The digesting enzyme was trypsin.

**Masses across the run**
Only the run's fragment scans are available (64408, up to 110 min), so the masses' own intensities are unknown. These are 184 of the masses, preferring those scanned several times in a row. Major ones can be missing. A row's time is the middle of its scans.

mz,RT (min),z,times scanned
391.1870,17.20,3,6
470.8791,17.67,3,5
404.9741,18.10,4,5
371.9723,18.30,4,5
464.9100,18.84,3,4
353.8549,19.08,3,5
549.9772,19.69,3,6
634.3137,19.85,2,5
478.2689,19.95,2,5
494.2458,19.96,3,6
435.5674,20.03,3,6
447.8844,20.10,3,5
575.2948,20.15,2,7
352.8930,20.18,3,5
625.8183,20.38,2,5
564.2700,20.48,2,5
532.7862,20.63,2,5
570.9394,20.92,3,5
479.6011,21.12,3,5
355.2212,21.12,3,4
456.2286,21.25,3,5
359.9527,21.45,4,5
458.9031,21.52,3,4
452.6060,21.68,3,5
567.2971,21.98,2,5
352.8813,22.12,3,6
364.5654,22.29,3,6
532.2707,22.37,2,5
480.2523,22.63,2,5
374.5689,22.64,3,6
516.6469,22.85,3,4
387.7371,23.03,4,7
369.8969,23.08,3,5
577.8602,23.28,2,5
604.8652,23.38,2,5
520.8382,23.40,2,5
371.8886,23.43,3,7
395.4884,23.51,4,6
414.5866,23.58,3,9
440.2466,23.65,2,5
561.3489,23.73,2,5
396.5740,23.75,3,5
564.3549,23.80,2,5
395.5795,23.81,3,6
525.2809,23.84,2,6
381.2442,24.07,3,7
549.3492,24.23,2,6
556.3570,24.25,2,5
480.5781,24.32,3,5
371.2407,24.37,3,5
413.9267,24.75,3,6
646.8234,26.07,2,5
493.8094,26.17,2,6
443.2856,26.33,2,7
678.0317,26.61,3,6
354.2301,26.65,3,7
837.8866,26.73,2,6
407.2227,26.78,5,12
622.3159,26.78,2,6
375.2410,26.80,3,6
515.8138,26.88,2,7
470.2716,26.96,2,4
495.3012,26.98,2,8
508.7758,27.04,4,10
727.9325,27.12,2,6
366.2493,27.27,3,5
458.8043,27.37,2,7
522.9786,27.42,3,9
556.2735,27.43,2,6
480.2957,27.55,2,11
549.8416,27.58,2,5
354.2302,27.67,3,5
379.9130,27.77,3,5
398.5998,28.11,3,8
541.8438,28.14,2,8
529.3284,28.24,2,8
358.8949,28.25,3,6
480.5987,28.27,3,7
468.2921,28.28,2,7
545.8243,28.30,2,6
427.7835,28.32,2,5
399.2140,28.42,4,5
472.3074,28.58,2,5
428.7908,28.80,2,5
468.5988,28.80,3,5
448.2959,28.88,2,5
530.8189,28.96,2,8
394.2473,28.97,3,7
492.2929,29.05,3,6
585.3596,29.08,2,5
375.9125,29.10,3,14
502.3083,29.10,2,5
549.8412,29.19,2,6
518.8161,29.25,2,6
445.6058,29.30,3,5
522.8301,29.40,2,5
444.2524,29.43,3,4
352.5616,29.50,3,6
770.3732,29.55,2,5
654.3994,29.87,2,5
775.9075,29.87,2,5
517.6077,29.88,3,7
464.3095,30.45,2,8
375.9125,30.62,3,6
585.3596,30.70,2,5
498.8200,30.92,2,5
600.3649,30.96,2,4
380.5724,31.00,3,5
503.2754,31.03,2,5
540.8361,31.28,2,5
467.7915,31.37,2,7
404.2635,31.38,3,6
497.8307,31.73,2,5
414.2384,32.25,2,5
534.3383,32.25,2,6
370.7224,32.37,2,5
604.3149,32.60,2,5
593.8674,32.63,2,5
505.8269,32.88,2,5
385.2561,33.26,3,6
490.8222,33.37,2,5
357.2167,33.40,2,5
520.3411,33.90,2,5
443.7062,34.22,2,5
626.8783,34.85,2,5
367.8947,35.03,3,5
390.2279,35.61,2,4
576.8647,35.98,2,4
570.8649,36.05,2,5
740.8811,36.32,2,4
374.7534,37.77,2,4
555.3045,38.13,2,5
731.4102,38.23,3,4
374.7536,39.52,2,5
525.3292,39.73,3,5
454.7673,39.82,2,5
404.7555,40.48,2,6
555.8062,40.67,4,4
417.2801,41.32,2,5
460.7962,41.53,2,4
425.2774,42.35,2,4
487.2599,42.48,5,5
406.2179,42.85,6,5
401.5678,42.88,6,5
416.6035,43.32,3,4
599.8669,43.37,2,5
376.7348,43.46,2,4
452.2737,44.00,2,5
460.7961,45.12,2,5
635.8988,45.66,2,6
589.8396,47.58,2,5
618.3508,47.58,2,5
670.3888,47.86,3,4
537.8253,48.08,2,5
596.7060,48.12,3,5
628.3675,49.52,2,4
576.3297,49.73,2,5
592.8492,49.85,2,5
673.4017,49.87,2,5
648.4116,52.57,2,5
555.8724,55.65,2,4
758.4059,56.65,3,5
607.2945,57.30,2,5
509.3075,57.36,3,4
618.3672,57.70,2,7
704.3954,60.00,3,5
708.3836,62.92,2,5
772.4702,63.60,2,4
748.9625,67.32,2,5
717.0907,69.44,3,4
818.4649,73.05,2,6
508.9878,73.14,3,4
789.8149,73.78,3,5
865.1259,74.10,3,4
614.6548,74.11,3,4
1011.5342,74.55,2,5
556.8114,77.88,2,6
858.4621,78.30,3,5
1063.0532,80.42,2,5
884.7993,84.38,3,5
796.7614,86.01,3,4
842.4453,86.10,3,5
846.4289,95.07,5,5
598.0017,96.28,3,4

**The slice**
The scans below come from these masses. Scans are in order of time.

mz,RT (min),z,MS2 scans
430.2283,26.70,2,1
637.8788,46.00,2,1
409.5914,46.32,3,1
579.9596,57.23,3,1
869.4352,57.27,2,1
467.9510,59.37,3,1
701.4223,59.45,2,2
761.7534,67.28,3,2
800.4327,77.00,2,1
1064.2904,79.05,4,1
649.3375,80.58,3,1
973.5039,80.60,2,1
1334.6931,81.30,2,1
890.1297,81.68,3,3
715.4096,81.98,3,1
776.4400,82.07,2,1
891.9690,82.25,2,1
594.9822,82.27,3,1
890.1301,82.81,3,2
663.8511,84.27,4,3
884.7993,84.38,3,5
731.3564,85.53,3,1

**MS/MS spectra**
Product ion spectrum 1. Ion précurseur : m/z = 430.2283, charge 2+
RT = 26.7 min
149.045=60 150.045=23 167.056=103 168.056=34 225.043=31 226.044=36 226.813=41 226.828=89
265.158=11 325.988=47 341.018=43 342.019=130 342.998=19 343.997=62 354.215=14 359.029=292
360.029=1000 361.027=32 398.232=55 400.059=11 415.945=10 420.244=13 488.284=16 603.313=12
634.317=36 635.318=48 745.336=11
Candidate sequences: unknown

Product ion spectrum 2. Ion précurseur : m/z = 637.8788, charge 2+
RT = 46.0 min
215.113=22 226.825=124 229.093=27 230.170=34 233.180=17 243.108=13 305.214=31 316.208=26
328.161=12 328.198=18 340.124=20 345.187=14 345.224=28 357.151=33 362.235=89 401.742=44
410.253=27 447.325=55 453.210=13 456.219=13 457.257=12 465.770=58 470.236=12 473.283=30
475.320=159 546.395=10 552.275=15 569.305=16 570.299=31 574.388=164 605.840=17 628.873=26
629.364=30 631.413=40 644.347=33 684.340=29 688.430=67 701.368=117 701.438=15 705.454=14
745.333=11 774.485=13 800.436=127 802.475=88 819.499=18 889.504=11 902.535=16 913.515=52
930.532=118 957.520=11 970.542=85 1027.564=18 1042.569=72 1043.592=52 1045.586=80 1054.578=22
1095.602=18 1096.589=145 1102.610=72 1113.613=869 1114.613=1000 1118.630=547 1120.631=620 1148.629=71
Candidate sequences:
1. [+304.2071]-GIVGGNQIGR: 0.99
Peaks accounted for:
574.388,b3
475.320,b2
800.436,y8
930.532,b7
701.368,y7
362.235,b1
802.475,b6
688.430,b5
447.325,a2
913.515,y9
631.413,b4
357.151,GGNQ internal
644.347,y6
570.299,y5-NH3
305.214,cleaved tag
473.283,y4
629.364,p-NH3++
684.340,y7-NH3
345.224,y3
229.093,GGN internal
628.873,p-H2O++
215.113,y2-NH3
328.198,y3-NH3
902.535,a7
328.161,VGGN internal
546.395,a3

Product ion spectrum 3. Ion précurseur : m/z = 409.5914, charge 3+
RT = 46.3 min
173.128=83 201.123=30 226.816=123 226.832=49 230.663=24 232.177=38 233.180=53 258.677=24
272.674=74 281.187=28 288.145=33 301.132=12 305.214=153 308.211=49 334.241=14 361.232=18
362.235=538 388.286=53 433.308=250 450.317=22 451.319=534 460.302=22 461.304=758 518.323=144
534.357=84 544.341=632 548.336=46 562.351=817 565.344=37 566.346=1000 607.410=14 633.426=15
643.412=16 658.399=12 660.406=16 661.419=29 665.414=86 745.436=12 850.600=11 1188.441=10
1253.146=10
Candidate sequences: no reliable match

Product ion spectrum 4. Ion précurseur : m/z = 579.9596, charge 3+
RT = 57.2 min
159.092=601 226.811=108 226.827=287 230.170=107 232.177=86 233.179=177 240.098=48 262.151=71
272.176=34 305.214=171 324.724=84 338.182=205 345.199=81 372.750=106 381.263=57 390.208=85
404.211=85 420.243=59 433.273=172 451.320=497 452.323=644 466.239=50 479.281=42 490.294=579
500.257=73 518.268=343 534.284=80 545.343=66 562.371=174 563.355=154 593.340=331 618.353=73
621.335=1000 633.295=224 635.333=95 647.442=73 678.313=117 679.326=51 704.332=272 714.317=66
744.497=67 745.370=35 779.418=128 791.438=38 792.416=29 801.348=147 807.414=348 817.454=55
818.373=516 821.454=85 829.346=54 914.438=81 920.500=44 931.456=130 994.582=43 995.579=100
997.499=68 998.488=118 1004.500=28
Candidate sequences:
1. [+304.2071]-QGMWLNADQQSR: 0.99
Peaks accounted for:
621.335,b3
159.092,W immonium
490.294,b2
818.373,y7
807.414,b4
518.268,y4
593.340,a3
704.332,y6
633.295,y5
433.273,b1
305.214,cleaved tag
801.348,y7-NH3
931.456,y8
779.418,a4
390.208,y3
914.438,y8-NH3
500.257,y4-H2O
262.151,y2
920.500,b5
Likely also present: [+304.2071]-AQNAQVAAGQLGGTPPVK[+304.2071] (4+), giving y1 451.320, b3 618.353, y3 647.442, y4 744.497, b5 817.454

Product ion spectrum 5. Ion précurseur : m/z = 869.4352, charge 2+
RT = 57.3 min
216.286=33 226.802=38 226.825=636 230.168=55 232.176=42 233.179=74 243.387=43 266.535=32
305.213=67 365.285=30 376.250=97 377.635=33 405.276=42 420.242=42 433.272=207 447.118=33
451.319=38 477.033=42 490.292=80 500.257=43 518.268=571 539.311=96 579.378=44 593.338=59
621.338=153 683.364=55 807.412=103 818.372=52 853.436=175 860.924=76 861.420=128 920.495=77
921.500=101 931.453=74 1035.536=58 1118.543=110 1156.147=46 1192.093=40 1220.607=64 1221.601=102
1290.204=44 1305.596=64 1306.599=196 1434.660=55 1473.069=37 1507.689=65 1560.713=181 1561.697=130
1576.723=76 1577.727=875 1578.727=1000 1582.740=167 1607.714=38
The same neutral mass as scan 4, in a different charge state and at about the same time. Shared peaks include that scan's b1, b2, b3, b4, b5, y4, y7 and y8.
Candidate sequences:
1. [+304.2071]-QGMWLNADQQSR: 0.99
Peaks accounted for:
518.268,y4
433.272,b1
621.338,b3
861.420,p-NH3++ 13C
807.412,b4
490.292,b2
920.495,b5
860.924,p-NH3++
931.453,y8
305.213,cleaved tag
1305.596,y11
1220.607,b8
593.338,a3
818.372,y7
500.257,y4-H2O
405.276,a1

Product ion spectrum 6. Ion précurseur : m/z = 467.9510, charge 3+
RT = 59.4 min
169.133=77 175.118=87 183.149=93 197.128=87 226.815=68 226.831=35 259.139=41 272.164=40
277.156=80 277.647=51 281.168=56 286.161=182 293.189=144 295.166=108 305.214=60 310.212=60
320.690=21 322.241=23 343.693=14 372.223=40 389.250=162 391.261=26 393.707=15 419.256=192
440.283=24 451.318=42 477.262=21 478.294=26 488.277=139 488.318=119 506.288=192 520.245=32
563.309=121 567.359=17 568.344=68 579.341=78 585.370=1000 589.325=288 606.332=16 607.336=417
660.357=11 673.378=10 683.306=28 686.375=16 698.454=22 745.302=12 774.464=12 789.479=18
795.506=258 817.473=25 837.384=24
Candidate sequences:
1. [+304.2071]-NSTPIPVITR: 0.99
Peaks accounted for:
585.370,y5
607.336,b3
589.325,b3-H2O
795.506,y7
419.256,b1
506.288,b2
389.250,y3
293.189,y5++
488.277,b2-H2O
488.318,y4
175.118,y1
197.128,PV internal
579.341,a3
169.133,PV-CO internal
568.344,y5-NH3
310.212,IPV internal
305.214,cleaved tag
259.139,y2-NH3
372.223,y3-NH3
391.261,a1
478.294,a2
817.473,b5
698.454,y6
789.479,a5
567.359,y5-H2O
686.375,b4-H2O

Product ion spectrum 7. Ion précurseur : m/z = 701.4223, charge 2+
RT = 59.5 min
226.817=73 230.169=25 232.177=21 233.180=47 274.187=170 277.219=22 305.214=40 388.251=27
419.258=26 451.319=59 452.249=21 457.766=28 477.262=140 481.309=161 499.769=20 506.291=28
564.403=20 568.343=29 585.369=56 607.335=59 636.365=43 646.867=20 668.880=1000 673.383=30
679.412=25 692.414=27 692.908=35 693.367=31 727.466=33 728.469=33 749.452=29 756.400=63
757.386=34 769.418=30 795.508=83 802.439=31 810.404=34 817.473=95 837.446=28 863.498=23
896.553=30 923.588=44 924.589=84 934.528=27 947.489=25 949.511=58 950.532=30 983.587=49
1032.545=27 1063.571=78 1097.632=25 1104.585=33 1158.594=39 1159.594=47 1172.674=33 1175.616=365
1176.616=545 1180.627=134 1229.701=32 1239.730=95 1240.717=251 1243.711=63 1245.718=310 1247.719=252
The same neutral mass as scan 6, at another charge and at about the same time. Recurring here: that scan's b1, b2, b3, b5, y5 and y7.
Candidate sequences:
1. [+304.2071]-NSTPIPVITR: 0.90
Peaks accounted for:
817.473,b5
795.508,y7
607.335,b3
585.369,y5
983.587,y9
305.214,cleaved tag
692.908,p-NH3++
896.553,y8
568.343,y5-NH3
506.291,b2
692.414,p-H2O++
419.258,b1

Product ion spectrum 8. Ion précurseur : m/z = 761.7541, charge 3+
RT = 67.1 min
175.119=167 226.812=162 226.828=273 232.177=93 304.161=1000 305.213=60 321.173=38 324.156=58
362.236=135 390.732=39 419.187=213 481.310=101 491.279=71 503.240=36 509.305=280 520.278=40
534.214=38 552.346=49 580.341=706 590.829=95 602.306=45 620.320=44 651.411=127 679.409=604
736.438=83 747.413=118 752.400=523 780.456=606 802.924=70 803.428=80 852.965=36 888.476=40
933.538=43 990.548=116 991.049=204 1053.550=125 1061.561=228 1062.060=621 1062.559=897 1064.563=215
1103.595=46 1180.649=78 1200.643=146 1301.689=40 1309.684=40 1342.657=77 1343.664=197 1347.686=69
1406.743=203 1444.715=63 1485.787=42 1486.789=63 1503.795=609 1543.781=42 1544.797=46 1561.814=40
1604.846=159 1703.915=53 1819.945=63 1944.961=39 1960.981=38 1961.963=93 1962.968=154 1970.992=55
Candidate sequences:
1. [+304.2071]-GFAVTPPELTK[+304.2071]DDER: 0.99
Peaks accounted for:
304.161,y2
580.341,b3
1503.795,y10
780.456,b5
679.409,b4
752.400,y10++
509.305,b2
419.187,y3
991.049,b13++ 13C
1406.743,y9
175.119,y1
1604.846,y11
362.236,b1
651.411,a4
990.548,b13++
481.310,a2
590.829,y7++
803.428,y11++ 13C
1180.649,y7
802.924,y11++
1486.789,y10-H2O 13C
305.213,cleaved tag
324.156,PPE internal
1703.915,y12
552.346,a3
1103.595,b8
1485.787,y10-H2O
1309.684,y8
534.214,y4

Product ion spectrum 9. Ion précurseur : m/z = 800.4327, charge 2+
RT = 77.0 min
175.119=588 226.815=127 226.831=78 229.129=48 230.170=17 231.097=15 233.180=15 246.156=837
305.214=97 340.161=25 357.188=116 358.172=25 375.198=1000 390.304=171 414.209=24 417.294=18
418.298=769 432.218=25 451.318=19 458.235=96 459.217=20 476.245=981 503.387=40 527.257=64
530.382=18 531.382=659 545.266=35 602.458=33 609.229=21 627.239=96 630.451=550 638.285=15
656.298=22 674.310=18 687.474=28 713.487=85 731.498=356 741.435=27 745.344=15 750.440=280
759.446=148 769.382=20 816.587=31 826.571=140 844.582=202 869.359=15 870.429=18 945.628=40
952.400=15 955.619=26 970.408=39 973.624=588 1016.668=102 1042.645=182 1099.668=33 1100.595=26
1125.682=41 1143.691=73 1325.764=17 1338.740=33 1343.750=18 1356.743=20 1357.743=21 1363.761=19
Candidate sequences:
1. [+304.2071]-IIVTLEC[+47.9847]TEAR: 0.90
Peaks accounted for:
375.198,y3
476.245,y4
246.156,y2
418.298,b1
531.382,b2
175.119,y1
973.624,b6
630.451,b3
731.498,b4
844.582,b5
390.304,a1
826.571,b5-H2O
357.188,y3-H2O
305.214,cleaved tag
627.239,y5
458.235,y4-H2O
713.487,b4-H2O
229.129,y2-NH3
945.628,a6
503.387,a2
970.408,y8
602.458,a3
816.587,a5
955.619,b6-H2O
358.172,y3-NH3
609.229,y5-H2O
459.217,y4-NH3
952.400,y8-H2O
231.097,TE internal
869.359,y7

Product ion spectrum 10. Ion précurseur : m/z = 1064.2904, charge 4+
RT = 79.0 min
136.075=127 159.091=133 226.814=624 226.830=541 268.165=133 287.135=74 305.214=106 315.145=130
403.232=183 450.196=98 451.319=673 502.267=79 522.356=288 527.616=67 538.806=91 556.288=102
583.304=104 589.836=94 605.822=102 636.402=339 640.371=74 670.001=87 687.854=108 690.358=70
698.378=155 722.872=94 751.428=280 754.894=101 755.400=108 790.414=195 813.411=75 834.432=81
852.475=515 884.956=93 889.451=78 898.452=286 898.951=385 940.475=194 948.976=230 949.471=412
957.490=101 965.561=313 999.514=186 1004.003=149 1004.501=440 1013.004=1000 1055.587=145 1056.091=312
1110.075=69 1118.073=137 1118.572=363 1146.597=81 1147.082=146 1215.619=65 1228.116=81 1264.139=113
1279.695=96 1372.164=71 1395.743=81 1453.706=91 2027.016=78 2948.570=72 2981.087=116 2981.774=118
Candidate sequences:
1. [+304.2071]-YDK[+304.2071]YTDNASETQPLGYASGAYAWQLTDNAK[+304.2071]: 0.99
Peaks accounted for:
1013.004,b12++
451.319,y1
852.475,y5
1004.501,b12-NH3++
949.471,b11++ 13C
898.951,b10++ 13C
636.402,y3
965.561,y6
522.356,y2
898.452,b10++
751.428,y4
948.976,b11++
790.414,b8++
1004.003,b12-H2O++
1118.073,b14++
159.091,W immonium
268.165,PLG internal
315.145,WQ internal
136.075,Y immonium
755.400,b7++ 13C
305.214,cleaved tag
583.304,b2
754.894,b7++
589.836,b4++
1228.116,b16++
502.267,PLGYA internal
889.451,b10-H2O++
287.135,ASGA internal

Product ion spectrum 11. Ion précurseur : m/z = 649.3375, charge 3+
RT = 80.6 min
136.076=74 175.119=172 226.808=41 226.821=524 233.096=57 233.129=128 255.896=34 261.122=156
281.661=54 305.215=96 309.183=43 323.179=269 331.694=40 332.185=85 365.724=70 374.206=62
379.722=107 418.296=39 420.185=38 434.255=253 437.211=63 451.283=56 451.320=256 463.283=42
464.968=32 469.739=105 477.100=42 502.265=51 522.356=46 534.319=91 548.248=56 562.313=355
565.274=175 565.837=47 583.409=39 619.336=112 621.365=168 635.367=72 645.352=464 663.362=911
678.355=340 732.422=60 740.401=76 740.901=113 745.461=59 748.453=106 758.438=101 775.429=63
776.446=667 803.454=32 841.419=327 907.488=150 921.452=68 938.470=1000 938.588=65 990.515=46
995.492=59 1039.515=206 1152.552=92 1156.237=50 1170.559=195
Candidate sequences:
1. [+304.2071]-EQTLMTPYLQFDR: 0.99
Peaks accounted for:
938.470,y7
663.362,b3
776.446,b4
645.352,b3-H2O
562.313,b2
678.355,y5
841.419,y6
434.255,b1
1039.515,y8
1170.559,y9
565.274,y4
175.119,y1
261.122,PY internal
907.488,b5
233.129,PY-CO internal
748.453,a4
469.739,y7++
758.438,b4-H2O
305.215,cleaved tag
1152.552,y9-H2O
534.319,a2
136.076,Y immonium
635.367,a3
921.452,y7-NH3
437.211,y3
374.206,PYL internal
233.096,MT internal
548.248,y4-NH3
502.265,PYLQ internal
990.515,b6-H2O
420.185,y3-NH3

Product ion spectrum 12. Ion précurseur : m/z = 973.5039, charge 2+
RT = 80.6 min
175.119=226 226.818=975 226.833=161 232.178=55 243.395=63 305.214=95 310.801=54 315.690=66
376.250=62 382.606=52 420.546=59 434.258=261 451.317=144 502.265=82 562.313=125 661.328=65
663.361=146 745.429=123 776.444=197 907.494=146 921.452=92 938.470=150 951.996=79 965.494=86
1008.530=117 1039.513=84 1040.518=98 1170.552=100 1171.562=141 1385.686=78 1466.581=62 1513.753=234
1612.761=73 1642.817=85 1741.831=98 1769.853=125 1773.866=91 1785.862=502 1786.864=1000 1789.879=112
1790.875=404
Same neutral mass as scan 11, in a different charge state and at about the same time. Shared peaks include scan 11's b2, b3, b4, b5, y1, y7, y8 and y9.
Candidate sequences:
1. [+304.2071]-EQTLMTPYLQFDR: 0.99
Peaks accounted for:
434.258,b1
175.119,y1
776.444,b4
938.470,y7
663.361,b3
907.494,b5
1171.562,y9 13C
562.313,b2
1008.530,b6
1170.552,y9
1040.518,y8 13C
305.214,cleaved tag
921.452,y7-NH3
1039.513,y8
502.265,PYLQ internal
661.328,y5-NH3

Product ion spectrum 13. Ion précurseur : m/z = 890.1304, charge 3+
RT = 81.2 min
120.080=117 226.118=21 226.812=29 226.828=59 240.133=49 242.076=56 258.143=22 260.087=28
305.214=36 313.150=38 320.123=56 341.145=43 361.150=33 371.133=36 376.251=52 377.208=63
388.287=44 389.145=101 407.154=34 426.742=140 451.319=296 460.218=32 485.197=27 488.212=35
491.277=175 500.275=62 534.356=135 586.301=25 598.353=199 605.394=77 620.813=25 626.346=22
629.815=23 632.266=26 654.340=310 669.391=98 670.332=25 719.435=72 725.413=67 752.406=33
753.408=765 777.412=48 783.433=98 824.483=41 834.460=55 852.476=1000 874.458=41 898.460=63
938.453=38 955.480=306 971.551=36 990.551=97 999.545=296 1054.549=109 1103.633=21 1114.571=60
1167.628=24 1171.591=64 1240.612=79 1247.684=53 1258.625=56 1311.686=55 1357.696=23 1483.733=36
Candidate sequences:
1. [+304.2071]-ADYVVFN[+0.9840]GSVGSLVGDNAM[+15.9949]K[+304.2071]: 0.99
Peaks accounted for:
852.476,b5
753.408,b4
654.340,b3
955.480,y6
451.319,y1
999.545,b6
598.353,y2
491.277,b2
534.356,y2-CH4SO
120.080,F immonium
1054.549,y7
783.433,y4
669.391,y3
990.551,y7-CH4SO
1240.612,b9-H2O
605.394,y3-CH4SO
719.435,y4-CH4SO
725.413,a4
1171.591,b8
898.460,y5
1114.571,b7
320.123,FN[+0.9840]G internal
1258.625,b9
242.076,N[+0.9840]GS-H2O internal
1311.686,y10
834.460,b5-H2O
1247.684,y10-CH4SO
376.251,b1
240.133,GSL-H2O internal
824.483,a5
938.453,y6-NH3
305.214,cleaved tag
971.551,a6
1483.733,b12-H2O
407.154,FN[+0.9840]GS internal
260.087,N[+0.9840]GS internal
1167.628,y8
1357.696,b10
626.346,a3
258.143,GSL internal
1103.633,y8-CH4SO

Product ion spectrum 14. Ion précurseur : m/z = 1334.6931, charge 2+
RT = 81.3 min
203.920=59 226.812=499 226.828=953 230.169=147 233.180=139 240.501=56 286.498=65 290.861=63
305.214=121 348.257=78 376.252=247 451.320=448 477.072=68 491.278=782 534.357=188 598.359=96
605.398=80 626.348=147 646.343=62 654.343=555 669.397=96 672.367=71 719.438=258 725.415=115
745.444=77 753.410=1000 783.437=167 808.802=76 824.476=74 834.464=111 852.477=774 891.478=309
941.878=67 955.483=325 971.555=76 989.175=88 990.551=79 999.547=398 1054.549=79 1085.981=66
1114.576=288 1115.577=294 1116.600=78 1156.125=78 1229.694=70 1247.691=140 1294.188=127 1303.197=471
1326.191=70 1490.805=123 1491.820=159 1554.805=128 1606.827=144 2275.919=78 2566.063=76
Same neutral mass as scan 13, at another charge and at about the same time. The peaks in common include scan 13's b6, b7, y1, y2, y3, y4, y6 and y7.
Candidate sequences:
1. [+304.2071]-ADYVVFN[+0.9840]GSVGSLVGDNAM[+15.9949]K[+304.2071]: 0.90
Peaks accounted for:
753.410,b4
491.278,b2
852.477,b5
654.343,b3
451.320,y1
999.547,b6
955.483,y6
1115.577,b7 13C
1114.576,b7
719.438,y4-CH4SO
376.252,b1
534.357,y2-CH4SO
783.437,y4
1491.820,y13-CH4SO 13C
626.348,a3
1247.691,y10-CH4SO
1554.805,y13
1490.805,y13-CH4SO
305.214,cleaved tag
725.415,a4
834.464,b5-H2O
669.397,y3
598.359,y2
605.398,y3-CH4SO
990.551,y7-CH4SO
1054.549,y7
348.257,a1
971.555,a6
1326.191,p-NH3++

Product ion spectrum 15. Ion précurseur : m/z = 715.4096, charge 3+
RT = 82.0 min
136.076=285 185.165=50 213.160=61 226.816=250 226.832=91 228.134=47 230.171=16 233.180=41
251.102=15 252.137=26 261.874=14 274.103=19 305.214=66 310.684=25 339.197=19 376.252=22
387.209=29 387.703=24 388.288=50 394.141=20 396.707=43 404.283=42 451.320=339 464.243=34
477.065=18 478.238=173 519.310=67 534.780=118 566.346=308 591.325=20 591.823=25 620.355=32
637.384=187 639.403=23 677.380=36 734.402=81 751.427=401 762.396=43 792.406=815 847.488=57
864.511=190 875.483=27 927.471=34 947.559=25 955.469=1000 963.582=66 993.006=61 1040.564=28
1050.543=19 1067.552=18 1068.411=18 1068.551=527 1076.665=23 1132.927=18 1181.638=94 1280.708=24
Candidate sequences:
1. [+304.2071]-VDTGDYIIVLNADK[+304.2071]: 0.99
Peaks accounted for:
955.469,b6
792.406,b5
1068.551,b7
751.427,y4
451.320,y1
566.346,y2
136.076,Y immonium
864.511,y5
637.384,y3
1181.638,b8
734.402,y4-NH3
519.310,b2
305.214,cleaved tag
963.582,y6
213.160,IV internal
847.488,y5-NH3
185.165,IV-CO internal
228.134,LN internal
404.283,b1
677.380,b4
927.471,a6
620.355,b3
1040.564,a7
310.684,y3-NH3++
1280.708,b9
1076.665,y7
1050.543,b7-H2O
274.103,DTG internal

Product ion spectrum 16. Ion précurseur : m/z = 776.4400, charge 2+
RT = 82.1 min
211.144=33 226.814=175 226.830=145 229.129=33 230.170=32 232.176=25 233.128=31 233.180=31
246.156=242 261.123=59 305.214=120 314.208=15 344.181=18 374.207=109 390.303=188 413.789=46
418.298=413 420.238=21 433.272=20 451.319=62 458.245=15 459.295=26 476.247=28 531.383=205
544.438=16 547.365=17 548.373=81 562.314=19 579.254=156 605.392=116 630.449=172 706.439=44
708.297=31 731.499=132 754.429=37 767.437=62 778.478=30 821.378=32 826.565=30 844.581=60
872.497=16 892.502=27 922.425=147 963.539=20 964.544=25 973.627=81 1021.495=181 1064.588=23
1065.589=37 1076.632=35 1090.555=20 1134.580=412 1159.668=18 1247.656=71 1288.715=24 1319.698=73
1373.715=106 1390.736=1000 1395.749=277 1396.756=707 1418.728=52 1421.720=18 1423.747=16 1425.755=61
Compared with scan 9, this peptide measures about 47.99 Da lighter. Recurring here: scan 9's b1, b2, b3, b4, b5, b6, y2 and y4. Shifted by that mass: scan 9's y5 to 579.254, y7 to 821.378, y8 to 922.425.
Candidate sequences:
1. [+304.2071]-IIVTLECTEAR: 0.99
Peaks accounted for:
418.298,b1
1134.580,y10
246.156,y2
531.383,b2
390.303,a1
1021.495,y9
630.449,b3
579.254,y5
922.425,y8
731.499,b4
305.214,cleaved tag
973.627,b6
767.437,p-H2O++
844.581,b5
1076.632,b7
229.129,y2-NH3
821.378,y7
708.297,y6
826.565,b5-H2O
476.247,y4
1288.715,b9-H2O
1159.668,b8-H2O
344.181,TLE internal
314.208,IVT internal

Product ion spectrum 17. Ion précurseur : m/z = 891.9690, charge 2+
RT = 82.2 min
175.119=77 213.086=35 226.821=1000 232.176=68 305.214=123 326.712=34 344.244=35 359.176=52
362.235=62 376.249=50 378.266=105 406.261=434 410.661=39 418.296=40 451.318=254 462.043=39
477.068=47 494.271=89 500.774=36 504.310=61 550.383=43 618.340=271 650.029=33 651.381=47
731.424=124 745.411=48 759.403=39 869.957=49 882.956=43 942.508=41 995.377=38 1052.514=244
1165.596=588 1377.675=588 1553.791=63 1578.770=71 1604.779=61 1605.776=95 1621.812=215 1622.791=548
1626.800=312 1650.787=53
Candidate sequences:
1. [+304.2071]-TPDLPNFAETFAR: 0.99
Peaks accounted for:
1165.596,y10
1377.675,y12
406.261,b1
618.340,b3
1052.514,y9
731.424,b4
305.214,cleaved tag
378.266,a1
494.271,y4
175.119,y1
882.956,p-H2O++
213.086,PD internal

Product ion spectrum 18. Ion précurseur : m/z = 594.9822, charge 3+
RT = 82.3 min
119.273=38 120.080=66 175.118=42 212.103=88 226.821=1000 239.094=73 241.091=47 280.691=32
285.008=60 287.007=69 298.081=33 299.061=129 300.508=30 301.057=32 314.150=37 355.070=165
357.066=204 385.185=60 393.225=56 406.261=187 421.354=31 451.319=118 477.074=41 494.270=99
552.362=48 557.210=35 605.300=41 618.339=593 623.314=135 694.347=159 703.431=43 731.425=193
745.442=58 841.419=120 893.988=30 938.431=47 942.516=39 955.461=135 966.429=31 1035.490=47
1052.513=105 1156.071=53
Same neutral mass as scan 17, at another charge and at about the same time. The peaks in common include scan 17's b1, b3, b4, y1, y4 and y9.
Candidate sequences:
1. [+304.2071]-TPDLPNFAETFAR: 0.99
Peaks accounted for:
618.339,b3
731.425,b4
406.261,b1
694.347,y6
955.461,y8
623.314,y5
841.419,y7
1052.513,y9
494.270,y4
212.103,PN internal
120.080,F immonium
393.225,y3
938.431,y8-NH3
1035.490,y9-NH3
703.431,a4
175.118,y1
605.300,y5-H2O
942.516,b6

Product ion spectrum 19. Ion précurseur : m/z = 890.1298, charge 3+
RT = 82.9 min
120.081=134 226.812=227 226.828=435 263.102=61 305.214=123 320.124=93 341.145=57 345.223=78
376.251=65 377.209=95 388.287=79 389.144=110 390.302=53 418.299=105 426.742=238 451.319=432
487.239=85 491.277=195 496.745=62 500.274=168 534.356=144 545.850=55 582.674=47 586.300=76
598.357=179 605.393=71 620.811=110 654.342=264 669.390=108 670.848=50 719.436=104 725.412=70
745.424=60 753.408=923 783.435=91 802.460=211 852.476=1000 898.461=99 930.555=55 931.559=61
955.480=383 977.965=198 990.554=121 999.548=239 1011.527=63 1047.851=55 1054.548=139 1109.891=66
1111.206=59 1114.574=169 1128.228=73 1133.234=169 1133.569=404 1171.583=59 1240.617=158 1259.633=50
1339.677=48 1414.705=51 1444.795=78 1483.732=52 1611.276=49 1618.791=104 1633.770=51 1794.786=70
The same precursor as scan 13, but 2 min later. The peaks in common include that scan's b8, y1, y2, y3, y4, y5, y6 and y7.
Candidate sequences:
1. [+304.2071]-ADYVVFN[+0.9840]GSVGSLVGDNAM[+15.9949]K[+304.2071]: 0.99
Peaks accounted for:
852.476,b5
753.408,b4
451.319,y1
955.480,y6
654.342,b3
999.548,b6
491.277,b2
598.357,y2
1114.574,b7
1240.617,b9-H2O
534.356,y2-CH4SO
1054.548,y7
120.081,F immonium
305.214,cleaved tag
990.554,y7-CH4SO
669.390,y3
719.436,y4-CH4SO
898.461,y5
320.124,FN[+0.9840]G internal
783.435,y4
605.393,y3-CH4SO
725.412,a4
376.251,b1
263.102,FN[+0.9840] internal
1171.583,b8
1483.732,b12-H2O
1414.705,b11
1339.677,b10-H2O

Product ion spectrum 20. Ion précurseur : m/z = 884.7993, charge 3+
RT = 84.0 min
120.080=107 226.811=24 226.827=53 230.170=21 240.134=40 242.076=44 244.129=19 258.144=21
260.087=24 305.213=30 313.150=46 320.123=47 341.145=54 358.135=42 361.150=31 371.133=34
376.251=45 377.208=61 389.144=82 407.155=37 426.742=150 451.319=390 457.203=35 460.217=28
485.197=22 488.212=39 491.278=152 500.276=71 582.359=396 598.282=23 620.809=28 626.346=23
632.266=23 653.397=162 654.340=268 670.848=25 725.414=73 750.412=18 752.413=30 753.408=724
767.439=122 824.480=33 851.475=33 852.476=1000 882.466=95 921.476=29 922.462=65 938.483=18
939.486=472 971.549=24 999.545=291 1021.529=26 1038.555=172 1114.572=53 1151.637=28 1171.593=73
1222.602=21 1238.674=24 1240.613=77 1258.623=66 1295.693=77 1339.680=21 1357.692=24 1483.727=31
Relative to scan 19, the neutral mass is about 15.99 Da lighter. The peaks in common include that scan's b2, b3, b4, b5, b6, b7, b8 and y1. Moved by the same mass: that scan's y2 to 582.359, y3 to 653.397, y4 to 767.439, y5 to 882.466, y6 to 939.486.
Candidate sequences:
1. [+304.2071]-ADYVVFN[+0.9840]GSVGSLVGDNAMK[+304.2071]: 0.99
Peaks accounted for:
852.476,b5
753.408,b4
939.486,y6
582.359,y2
451.319,y1
999.545,b6
654.340,b3
1038.555,y7
653.397,y3
491.278,b2
767.439,y4
120.080,F immonium
882.466,y5
1295.693,y10
1240.613,b9-H2O
725.414,a4
1171.593,b8
1258.623,b9
922.462,y6-NH3
1114.572,b7
320.123,FN[+0.9840]G internal
376.251,b1
242.076,N[+0.9840]GS-H2O internal
358.135,GDNA internal
240.134,GSL-H2O internal
407.155,FN[+0.9840]GS internal
824.480,a5
1483.727,b12-H2O
305.213,cleaved tag
921.476,y6-H2O
1151.637,y8
1021.529,y7-NH3
971.549,a6
1238.674,y9
260.087,N[+0.9840]GS internal
1357.692,b10
626.346,a3
1339.680,b10-H2O
258.144,GSL internal
244.129,GSV internal
750.412,y4-NH3

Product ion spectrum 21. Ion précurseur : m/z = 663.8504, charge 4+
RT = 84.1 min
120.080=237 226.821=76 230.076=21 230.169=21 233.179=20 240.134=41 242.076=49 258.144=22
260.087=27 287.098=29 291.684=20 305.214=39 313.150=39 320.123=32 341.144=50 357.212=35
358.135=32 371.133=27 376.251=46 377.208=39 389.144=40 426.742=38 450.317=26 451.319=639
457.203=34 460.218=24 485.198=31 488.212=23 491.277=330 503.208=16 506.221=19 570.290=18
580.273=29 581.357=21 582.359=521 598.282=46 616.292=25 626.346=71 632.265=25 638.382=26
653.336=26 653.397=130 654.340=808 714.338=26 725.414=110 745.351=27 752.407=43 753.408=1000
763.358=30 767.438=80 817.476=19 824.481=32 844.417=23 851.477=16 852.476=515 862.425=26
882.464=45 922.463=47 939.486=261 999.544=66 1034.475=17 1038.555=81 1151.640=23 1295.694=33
Same neutral mass as scan 20, at another charge and at about the same time. Recurring here: that scan's y2, y3, y4, y5, y6, y7, y8 and y10.
Candidate sequences:
1. [+304.2071]-ADYVVFN[+0.9840]GSVGSLVGDNAMK[+304.2071]: 0.90
Peaks accounted for:
753.408,b4
654.340,b3
451.319,y1
582.359,y2
852.476,b5
491.277,b2
939.486,y6
120.080,F immonium
653.397,y3
725.414,a4
1038.555,y7
767.438,y4
626.346,a3
999.544,b6
242.076,N[+0.9840]GS-H2O internal
922.463,y6-NH3
376.251,b1
882.464,y5
240.134,GSL-H2O internal
305.214,cleaved tag
357.212,VGSL internal
1295.694,y10
358.135,GDNA internal
824.481,a5
320.123,FN[+0.9840]G internal
287.098,GDN internal
260.087,N[+0.9840]GS internal
1151.640,y8
258.144,GSL internal
230.076,DN internal
291.684,y2++

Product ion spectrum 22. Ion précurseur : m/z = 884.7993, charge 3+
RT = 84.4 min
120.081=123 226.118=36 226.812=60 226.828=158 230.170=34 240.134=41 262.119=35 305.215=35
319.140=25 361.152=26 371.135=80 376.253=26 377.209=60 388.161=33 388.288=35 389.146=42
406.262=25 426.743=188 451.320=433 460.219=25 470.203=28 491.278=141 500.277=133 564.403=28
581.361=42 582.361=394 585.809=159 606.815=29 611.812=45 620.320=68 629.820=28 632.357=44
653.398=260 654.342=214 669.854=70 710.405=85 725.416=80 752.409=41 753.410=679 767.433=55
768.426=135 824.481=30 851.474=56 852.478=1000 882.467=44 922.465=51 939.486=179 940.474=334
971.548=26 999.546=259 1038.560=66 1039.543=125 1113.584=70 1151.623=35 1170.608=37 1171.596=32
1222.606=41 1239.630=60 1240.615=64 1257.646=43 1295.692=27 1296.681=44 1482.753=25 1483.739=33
Same precursor as scan 20 and at about the same time. A modification may sit on another residue here, which would move the fragments between the two sites. The peaks in common include scan 20's b2, b3, b4, b5, b6, y1, y2 and y3.
Candidate sequences:
1. [+304.2071]-ADYVVFNGSVGSLVGDN[+0.9840]AMK[+304.2071]: 0.85
Peaks accounted for:
852.478,b5
753.410,b4
451.320,y1
582.361,y2
940.474,y6
653.398,y3
999.546,b6
654.342,b3
491.278,b2
768.426,y4
1039.543,y7
120.081,F immonium
725.416,a4
1113.584,b7
1240.615,b9-NH3
1239.630,b9-H2O
922.465,y6-H2O
1296.681,y10
1257.646,b9
1170.608,b8
262.119,FN internal
305.215,cleaved tag
1483.739,b12-NH3
824.481,a5
376.253,b1
971.548,a6
319.140,FNG internal

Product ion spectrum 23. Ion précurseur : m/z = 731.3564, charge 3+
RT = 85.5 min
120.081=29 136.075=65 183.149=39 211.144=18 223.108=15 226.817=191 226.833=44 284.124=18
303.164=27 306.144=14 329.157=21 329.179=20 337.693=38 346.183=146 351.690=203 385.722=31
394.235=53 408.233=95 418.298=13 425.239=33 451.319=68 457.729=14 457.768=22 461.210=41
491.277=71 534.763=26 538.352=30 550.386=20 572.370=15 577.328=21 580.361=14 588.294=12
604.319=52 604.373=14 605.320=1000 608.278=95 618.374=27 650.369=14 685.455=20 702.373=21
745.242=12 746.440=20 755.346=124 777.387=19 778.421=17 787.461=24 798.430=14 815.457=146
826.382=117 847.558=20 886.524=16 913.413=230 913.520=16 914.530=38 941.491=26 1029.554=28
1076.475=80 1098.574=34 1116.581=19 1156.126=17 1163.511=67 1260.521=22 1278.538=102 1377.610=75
Candidate sequences:
1. [+304.2071]-GENPLVDSYSAFFDNGR: 0.99
Peaks accounted for:
605.320,b3
913.413,y8
346.183,y3
815.457,b5
755.346,y6
826.382,y7
1278.538,y11
608.278,y5
1076.475,y9
1377.610,y12
491.277,b2
1163.511,y10
136.075,Y immonium
461.210,y4
183.149,PL-CO internal
914.530,b6
1098.574,b8-H2O
425.239,PLVD internal
120.081,F immonium
1029.554,b7
787.461,a5
1260.521,y11-H2O
329.157,y3-NH3
702.373,b4
577.328,a3
1116.581,b8
211.144,PL internal
886.524,a6
798.430,b5-NH3
306.144,SAF internal
588.294,b3-NH3

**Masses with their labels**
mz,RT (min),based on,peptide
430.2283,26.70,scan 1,unknown
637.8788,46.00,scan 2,[+304.2071]-GIVGGNQIGR
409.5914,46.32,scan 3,unknown
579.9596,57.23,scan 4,[+304.2071]-QGMWLNADQQSR
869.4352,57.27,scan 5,[+304.2071]-QGMWLNADQQSR
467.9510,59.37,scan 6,[+304.2071]-NSTPIPVITR
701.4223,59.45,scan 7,[+304.2071]-NSTPIPVITR
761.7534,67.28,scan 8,[+304.2071]-GFAVTPPELTK[+304.2071]DDER
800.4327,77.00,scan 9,[+304.2071]-IIVTLEC[+47.9847]TEAR
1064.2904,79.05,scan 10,[+304.2071]-YDK[+304.2071]YTDNASETQPLGYASGAYAWQLTDNAK[+304.2071]
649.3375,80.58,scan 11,[+304.2071]-EQTLMTPYLQFDR
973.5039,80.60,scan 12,[+304.2071]-EQTLMTPYLQFDR
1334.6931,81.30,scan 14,[+304.2071]-ADYVVFN[+0.9840]GSVGSLVGDNAM[+15.9949]K[+304.2071]
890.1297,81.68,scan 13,[+304.2071]-ADYVVFN[+0.9840]GSVGSLVGDNAM[+15.9949]K[+304.2071]
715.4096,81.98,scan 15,[+304.2071]-VDTGDYIIVLNADK[+304.2071]
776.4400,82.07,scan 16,[+304.2071]-IIVTLECTEAR
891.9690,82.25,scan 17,[+304.2071]-TPDLPNFAETFAR
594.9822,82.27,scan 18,[+304.2071]-TPDLPNFAETFAR
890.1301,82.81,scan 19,[+304.2071]-ADYVVFN[+0.9840]GSVGSLVGDNAM[+15.9949]K[+304.2071]
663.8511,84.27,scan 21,[+304.2071]-ADYVVFN[+0.9840]GSVGSLVGDNAMK[+304.2071]
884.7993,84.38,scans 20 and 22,[+304.2071]-ADYVVFN[+0.9840]GSVGSLVGDNAMK[+304.2071]
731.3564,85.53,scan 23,[+304.2071]-GENPLVDSYSAFFDNGR